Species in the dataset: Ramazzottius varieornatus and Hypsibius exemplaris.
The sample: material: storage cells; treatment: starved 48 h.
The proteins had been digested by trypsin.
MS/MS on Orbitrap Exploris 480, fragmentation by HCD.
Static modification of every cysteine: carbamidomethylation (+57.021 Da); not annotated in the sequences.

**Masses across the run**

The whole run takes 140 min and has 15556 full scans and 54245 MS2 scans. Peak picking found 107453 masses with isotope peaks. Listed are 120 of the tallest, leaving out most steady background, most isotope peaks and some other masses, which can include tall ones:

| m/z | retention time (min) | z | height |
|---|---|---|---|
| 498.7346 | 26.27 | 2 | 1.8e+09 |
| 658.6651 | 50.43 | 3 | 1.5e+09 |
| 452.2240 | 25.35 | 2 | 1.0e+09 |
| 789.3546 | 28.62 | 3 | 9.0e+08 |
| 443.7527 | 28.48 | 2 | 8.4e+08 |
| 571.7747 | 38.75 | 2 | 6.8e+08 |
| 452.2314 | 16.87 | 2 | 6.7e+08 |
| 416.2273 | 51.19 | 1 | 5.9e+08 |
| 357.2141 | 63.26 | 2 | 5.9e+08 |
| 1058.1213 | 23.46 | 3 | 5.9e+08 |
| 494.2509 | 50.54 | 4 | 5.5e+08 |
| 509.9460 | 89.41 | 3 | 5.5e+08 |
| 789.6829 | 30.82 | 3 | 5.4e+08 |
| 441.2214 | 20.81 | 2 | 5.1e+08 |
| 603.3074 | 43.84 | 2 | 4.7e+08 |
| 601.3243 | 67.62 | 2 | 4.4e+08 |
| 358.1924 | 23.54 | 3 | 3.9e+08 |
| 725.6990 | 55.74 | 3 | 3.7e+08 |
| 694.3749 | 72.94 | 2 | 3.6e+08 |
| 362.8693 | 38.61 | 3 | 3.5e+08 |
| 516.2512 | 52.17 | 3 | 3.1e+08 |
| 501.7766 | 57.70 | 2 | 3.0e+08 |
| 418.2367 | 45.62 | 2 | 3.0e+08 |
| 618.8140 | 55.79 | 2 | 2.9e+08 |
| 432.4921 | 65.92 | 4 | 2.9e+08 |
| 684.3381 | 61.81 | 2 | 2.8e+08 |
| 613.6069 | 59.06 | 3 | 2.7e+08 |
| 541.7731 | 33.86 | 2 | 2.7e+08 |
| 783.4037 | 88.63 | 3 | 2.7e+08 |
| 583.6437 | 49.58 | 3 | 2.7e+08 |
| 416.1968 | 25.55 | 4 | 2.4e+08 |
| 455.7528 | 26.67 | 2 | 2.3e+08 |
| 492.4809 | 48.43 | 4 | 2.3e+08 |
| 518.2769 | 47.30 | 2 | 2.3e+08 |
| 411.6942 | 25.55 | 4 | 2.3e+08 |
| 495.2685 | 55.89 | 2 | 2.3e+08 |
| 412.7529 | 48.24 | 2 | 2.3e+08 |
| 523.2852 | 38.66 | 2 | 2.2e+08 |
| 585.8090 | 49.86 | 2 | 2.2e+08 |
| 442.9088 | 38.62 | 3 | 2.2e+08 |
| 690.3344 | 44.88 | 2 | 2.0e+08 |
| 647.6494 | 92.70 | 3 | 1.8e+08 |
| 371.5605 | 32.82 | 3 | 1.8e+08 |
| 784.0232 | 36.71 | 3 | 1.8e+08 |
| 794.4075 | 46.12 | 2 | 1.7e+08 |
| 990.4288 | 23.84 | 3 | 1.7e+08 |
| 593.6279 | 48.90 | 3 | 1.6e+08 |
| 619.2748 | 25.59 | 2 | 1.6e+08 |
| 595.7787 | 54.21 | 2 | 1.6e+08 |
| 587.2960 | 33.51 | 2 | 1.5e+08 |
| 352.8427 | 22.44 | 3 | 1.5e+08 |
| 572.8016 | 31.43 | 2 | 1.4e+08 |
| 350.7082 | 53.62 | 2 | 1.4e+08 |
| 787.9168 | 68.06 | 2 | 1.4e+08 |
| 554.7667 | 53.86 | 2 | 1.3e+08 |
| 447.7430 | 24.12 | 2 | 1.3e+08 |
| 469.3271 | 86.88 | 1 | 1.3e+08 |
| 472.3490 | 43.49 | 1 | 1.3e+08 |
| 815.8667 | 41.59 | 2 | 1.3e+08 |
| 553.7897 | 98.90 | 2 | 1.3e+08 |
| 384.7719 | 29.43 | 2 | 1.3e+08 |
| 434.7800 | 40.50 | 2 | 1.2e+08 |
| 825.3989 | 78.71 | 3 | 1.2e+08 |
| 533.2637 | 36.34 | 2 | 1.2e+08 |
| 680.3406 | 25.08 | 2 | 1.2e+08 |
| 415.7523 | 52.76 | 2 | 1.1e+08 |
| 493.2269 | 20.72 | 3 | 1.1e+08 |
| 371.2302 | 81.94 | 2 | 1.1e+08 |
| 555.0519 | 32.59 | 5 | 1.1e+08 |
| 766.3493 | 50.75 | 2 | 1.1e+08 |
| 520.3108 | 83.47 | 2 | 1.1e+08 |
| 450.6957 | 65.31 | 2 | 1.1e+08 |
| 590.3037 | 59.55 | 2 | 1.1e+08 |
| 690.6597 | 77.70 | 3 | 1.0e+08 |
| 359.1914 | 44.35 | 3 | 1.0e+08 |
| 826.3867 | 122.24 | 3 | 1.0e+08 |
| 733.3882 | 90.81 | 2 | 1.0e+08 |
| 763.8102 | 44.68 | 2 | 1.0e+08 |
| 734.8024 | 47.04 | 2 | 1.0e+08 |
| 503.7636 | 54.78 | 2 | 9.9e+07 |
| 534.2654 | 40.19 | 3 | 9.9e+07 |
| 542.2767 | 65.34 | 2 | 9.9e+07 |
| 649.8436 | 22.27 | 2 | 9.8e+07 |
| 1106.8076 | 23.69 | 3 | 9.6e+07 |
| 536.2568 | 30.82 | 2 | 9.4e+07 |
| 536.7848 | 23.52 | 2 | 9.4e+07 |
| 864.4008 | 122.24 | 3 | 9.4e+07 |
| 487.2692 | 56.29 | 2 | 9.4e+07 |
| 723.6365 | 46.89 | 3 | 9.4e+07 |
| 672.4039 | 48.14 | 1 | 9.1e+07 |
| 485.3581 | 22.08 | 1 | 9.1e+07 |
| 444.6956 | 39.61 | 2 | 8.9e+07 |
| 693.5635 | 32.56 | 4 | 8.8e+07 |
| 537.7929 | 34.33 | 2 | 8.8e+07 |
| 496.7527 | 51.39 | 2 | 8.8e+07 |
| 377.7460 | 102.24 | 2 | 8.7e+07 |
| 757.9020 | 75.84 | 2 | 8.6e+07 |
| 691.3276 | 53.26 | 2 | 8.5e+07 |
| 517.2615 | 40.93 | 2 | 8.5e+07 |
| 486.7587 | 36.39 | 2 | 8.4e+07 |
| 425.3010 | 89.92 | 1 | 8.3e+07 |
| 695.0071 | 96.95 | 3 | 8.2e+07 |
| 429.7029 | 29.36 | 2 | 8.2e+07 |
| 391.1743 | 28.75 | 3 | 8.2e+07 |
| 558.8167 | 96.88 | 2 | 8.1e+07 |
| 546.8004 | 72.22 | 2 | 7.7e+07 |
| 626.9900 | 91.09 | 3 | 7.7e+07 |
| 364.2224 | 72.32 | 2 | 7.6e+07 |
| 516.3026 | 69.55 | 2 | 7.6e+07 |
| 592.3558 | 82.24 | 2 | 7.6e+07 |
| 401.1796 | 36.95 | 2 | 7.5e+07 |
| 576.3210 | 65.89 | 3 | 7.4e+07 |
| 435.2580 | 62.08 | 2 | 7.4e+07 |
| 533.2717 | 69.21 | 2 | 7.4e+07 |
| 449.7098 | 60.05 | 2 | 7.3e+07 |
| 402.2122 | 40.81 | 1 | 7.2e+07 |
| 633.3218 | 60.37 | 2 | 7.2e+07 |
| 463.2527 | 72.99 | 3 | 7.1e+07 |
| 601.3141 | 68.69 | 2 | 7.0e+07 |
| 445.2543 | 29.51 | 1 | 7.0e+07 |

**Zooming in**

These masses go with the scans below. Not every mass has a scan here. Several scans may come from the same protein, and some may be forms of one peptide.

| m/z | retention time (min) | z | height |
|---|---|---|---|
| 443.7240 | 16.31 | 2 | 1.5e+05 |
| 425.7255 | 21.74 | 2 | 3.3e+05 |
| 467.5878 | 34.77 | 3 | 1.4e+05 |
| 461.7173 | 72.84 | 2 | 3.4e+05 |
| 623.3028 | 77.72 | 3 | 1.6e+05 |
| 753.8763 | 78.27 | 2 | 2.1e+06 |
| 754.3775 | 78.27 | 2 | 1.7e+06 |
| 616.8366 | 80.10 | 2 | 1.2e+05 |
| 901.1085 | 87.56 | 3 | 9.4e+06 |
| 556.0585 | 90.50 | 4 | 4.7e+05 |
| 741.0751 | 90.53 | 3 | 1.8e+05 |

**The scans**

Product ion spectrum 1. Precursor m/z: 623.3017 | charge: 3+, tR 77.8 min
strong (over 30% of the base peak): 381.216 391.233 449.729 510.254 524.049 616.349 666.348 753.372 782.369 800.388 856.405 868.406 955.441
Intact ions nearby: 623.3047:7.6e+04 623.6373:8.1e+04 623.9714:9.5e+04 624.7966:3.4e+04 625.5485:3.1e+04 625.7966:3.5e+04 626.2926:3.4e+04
Best match: QLLGGDSELSDSGVEYAK
Reliability: fairly high
Peaks accounted for: 955.441: y9, 782.369: b8-H2O, 510.254: y4, 666.348: y6, 868.406: y8, 800.388: b8, 381.216: y3, 753.372: y7

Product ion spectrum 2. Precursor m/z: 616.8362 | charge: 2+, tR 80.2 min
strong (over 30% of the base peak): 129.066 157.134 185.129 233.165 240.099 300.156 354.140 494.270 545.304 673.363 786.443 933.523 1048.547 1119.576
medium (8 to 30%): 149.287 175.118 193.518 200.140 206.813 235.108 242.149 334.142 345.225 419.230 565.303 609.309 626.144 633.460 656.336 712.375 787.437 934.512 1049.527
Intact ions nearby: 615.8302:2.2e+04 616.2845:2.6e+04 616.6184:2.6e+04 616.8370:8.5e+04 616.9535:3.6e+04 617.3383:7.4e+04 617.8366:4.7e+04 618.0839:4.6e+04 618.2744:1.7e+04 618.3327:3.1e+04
Best match: LADFIQAEGIR
Reliability: high
Peaks accounted for: 673.363: y6, 786.443: y7, 1048.547: y9, 300.156: b3, 157.134: a2, 933.523: y8, 545.304: y5, 185.129: b2, 1119.576: y10, 175.118: y1, 656.336: y6-NH3, 242.149: internal-IQ, 345.225: y3, 334.142: internal-ADF

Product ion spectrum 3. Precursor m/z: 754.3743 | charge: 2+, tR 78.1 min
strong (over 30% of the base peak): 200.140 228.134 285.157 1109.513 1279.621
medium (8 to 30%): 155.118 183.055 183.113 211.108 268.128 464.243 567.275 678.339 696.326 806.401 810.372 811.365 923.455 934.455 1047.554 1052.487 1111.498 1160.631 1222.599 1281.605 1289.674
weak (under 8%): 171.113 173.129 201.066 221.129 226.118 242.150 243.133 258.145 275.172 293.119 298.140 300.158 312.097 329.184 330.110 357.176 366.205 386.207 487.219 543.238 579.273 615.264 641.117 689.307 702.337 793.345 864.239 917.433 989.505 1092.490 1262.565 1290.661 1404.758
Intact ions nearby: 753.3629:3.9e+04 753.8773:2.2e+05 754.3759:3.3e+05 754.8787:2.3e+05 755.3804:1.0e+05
Best match: NLGLGELNEYEQK isolated at M+1
Reliability: high
Peaks accounted for: 228.134: b2, 200.140: a2, 1109.513: y9, 285.157: b3, 1279.621: y11, 567.275: y4, 810.372: y6, 923.455: y7, 211.108: b2-NH3, 696.326: y5, 1052.487: y8, 268.128: b3-NH3, 1222.599: y10, 258.145: y2-NH3, 243.133: internal-EL, 1092.490: y9-NH3, 275.172: y2, 793.345: y6-NH3, 171.113: internal-LG, 357.176: internal-ELN, 386.207: y3-H2O, 300.158: internal-LGE

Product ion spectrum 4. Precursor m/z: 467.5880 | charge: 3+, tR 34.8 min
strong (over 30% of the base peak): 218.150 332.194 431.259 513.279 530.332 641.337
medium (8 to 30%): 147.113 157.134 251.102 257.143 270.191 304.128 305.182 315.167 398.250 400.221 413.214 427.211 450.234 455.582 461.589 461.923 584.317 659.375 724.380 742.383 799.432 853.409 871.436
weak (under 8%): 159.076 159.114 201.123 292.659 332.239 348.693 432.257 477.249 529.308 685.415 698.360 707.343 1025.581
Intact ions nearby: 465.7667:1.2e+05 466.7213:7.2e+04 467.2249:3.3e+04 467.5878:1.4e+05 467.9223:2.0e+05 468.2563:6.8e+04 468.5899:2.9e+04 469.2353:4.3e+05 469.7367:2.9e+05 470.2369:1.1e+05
Best match: RIQDAGTEVVNAK
Reliability: high
Peaks accounted for: 513.279: b4, 218.150: y2, 530.332: y5, 431.259: y4, 641.337: b6, 332.194: y3, 147.113: y1, 659.375: y6, 799.432: y8-H2O, 270.191: b2, 584.317: b5, 724.380: b7-H2O, 398.250: b3, 427.211: b8-H2O++, 400.221: y8-H2O++, 461.923: p-H2O+++ isotope, 461.589: p-H2O+++, 315.167: y3-NH3, 853.409: b8-H2O, 257.143: b4++, 871.436: b8, 742.383: b7, 201.123: y2-NH3, 292.659: b5++, 159.076: internal-GT

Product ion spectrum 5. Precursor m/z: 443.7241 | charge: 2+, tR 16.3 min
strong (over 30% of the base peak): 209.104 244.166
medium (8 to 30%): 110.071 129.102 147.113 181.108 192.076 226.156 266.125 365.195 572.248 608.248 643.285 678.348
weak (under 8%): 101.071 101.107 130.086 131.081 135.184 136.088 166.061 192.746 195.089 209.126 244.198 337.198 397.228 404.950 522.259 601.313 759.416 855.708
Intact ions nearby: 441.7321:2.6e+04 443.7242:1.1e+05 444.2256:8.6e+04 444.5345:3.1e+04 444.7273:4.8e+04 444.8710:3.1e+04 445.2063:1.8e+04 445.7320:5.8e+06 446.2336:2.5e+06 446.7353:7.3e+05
Best match: AHGVYDPK
Reliability: high
Peaks accounted for: 244.166: y2, 209.104: b2, 643.285: b6, 266.125: b3, 129.102: y1-H2O, 147.113: y1, 226.156: y2-H2O, 110.071: Imm-H, 678.348: y6, 365.195: b4, 181.108: a2, 130.086: y1-NH3, 337.198: a4, 101.107: Imm-K, 522.259: y4, 195.089: internal-HG

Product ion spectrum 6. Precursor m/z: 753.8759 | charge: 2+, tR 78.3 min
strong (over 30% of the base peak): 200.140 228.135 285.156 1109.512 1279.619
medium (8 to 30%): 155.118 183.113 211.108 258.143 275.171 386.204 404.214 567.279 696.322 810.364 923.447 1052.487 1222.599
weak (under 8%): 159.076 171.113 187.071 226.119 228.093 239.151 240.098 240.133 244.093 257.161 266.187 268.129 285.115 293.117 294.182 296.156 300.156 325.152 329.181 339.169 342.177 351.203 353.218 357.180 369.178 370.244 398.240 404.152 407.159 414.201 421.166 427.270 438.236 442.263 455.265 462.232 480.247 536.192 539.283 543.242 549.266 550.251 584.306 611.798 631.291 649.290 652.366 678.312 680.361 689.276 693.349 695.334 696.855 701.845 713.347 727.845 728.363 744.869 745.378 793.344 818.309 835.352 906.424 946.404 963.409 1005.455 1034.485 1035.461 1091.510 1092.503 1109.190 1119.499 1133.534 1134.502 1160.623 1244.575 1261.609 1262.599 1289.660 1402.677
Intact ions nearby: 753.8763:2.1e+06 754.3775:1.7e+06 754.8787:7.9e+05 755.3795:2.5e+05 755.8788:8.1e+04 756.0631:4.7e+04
Best match: NLGLGELNEYEQK
Reliability: high
Peaks accounted for: 200.140: a2, 228.135: b2, 1109.512: y9, 1279.619: y11, 285.156: b3, 923.447: y7, 810.364: y6, 567.279: y4, 1222.599: y10, 1052.487: y8, 211.108: b2-NH3, 696.322: y5, 275.171: y2, 404.214: y3, 386.204: y3-H2O, 258.143: y2-NH3, 1262.599: y11-NH3, 357.180: internal-ELN, 268.129: b3-NH3, 171.113: internal-LG, 1091.510: y9-H2O, 257.161: a3, 187.071: internal-GE, 300.156: internal-LGE, 793.344: y6-NH3, 1261.609: y11-H2O, 398.240: b4, 549.266: y4-H2O, 745.378: p-H2O++ isotope, 244.093: internal-NE, 906.424: y7-NH3, 678.312: y5-H2O, 370.244: a4, 550.251: y4-NH3, 680.361: b7-NH3, 414.201: internal-GELN, 339.169: internal-ELN-H2O, 438.236: b5-NH3, 696.855: y12++, 407.159: internal-NEY, 584.306: b6, 1035.461: y8-NH3, 1034.485: y8-H2O, 744.869: p-H2O++, 611.798: y10++, 159.076: internal-GE-CO, 462.232: y7++, 455.265: b5, 427.270: a5

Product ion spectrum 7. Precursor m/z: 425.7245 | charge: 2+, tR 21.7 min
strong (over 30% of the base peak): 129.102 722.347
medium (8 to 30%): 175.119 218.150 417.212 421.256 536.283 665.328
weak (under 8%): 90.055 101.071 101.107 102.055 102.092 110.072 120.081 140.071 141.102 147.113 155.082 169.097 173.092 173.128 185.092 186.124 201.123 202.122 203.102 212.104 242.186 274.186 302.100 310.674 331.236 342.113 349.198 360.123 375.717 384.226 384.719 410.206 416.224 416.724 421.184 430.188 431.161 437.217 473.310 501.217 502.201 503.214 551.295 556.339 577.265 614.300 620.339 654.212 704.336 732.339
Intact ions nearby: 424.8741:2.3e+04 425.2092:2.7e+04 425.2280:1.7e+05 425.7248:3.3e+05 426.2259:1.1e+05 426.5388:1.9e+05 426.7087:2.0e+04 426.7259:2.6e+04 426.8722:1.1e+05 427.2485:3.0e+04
Best match: KGEDFVR
Reliability: high
Peaks accounted for: 722.347: y6, 417.212: p-NH3++, 421.256: y3, 175.119: y1, 536.283: y4, 665.328: y5, 416.724: p-H2O++, 102.055: Imm-E, 430.188: b4, 101.107: a1, 302.100: internal-GED, 169.097: b2-NH3, 274.186: y2, 704.336: y6-H2O, 120.081: Imm-F, 186.124: b2, 577.265: b5

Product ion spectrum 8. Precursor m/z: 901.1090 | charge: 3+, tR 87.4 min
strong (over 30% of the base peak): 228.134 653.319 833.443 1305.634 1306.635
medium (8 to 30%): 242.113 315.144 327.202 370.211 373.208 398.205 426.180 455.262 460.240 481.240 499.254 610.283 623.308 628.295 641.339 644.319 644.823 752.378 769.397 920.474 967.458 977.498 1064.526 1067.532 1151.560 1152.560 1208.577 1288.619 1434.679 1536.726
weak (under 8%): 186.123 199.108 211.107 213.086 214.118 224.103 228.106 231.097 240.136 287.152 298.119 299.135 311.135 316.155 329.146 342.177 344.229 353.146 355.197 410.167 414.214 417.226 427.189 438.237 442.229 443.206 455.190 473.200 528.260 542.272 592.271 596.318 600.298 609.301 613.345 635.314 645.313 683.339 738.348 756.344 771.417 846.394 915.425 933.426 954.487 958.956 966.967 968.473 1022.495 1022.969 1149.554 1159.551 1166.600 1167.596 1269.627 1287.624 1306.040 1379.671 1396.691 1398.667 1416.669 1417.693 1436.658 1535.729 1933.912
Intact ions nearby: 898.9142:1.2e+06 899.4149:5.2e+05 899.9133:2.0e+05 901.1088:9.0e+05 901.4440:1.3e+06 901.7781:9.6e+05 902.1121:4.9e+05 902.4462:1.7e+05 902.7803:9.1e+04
Best match: no peptide assigned

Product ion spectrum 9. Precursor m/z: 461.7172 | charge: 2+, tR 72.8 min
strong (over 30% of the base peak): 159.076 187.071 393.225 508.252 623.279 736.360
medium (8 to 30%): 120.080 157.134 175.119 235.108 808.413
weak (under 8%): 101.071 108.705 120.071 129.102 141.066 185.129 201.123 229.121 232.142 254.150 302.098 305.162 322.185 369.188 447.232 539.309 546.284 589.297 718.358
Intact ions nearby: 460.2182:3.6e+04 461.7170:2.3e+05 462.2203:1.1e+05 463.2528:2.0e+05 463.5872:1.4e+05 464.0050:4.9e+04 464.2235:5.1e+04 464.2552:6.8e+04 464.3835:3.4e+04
Best match: DALDDAFR
Reliability: high
Peaks accounted for: 623.279: y5, 159.076: a2, 736.360: y6, 187.071: b2, 508.252: y4, 393.225: y3, 175.119: y1, 120.080: Imm-F, 157.134: internal-AL-CO, 185.129: internal-AL, 322.185: y2, 305.162: y2-NH3, 302.098: internal-DDA, 718.358: y6-H2O

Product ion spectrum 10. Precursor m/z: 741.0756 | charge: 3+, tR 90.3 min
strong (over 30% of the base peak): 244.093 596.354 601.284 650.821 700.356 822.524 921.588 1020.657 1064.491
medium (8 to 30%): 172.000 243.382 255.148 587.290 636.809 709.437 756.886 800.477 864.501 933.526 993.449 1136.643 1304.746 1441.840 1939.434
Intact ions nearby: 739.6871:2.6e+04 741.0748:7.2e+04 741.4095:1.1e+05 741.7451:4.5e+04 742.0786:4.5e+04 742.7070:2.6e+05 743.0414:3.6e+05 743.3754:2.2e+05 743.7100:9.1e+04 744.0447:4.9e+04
Best match: DQLHEALEGAHVVIIPAGVPR
Reliability: fairly high
Peaks accounted for: 596.354: y6, 921.588: y9, 601.284: b11++, 700.356: b13++, 822.524: y8, 1064.491: b10, 1020.657: y10, 650.821: b12++, 244.093: b2, 709.437: y7, 756.886: b14++, 864.501: y17++, 993.449: b9, 255.148: y2-NH3

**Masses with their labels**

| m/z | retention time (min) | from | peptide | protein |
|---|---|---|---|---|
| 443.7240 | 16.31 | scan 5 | AHGVYDPK | Malate dehydrogenase (A0A1D1UYH4) |
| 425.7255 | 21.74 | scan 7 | KGEDFVR | Malate dehydrogenase (A0A1D1UYH4) |
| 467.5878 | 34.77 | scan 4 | RIQDAGTEVVNAK | Malate dehydrogenase (A0A1D1UYH4) |
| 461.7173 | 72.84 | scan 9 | DALDDAFR | 6-phosphofructo-2-kinase domain-containing protein (A0A1D1UZD3) |
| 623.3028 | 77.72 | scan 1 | QLLGGDSELSDSGVEYAK | 6-phosphofructo-2-kinase domain-containing protein (A0A1D1UZD3) |
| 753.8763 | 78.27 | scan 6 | NLGLGELNEYEQK | Malate dehydrogenase (A0A1D1UYH4) |
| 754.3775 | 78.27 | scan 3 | NLGLGELNEYEQK isolated at M+1 | Malate dehydrogenase (A0A1D1UYH4) |
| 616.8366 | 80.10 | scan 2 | LADFIQAEGIR | 6-phosphofructo-2-kinase domain-containing protein (A0A1D1UZD3) |
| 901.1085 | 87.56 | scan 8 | unknown | - |
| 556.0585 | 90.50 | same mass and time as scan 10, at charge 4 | DQLHEALEGAHVVIIPAGVPR | Malate dehydrogenase (A0A1D1UYH4) |
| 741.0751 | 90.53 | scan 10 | DQLHEALEGAHVVIIPAGVPR | Malate dehydrogenase (A0A1D1UYH4) |

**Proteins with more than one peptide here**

- Scans 1, 2 and 9: 3 peptides of 6-phosphofructo-2-kinase domain-containing protein (RvY_04755-1, A0A1D1UZD3). These scans cover residues 115-122, 274-291 and 293-303 of its 494 residues.
- Scans 3, 4, 5, 6, 7 and 10: 5 peptides of Malate dehydrogenase (RvY_05384-1, A0A1D1UYH4). These scans cover residues 89-109, 162-169, 234-246, 307-319 and 334-340 of its 346 residues.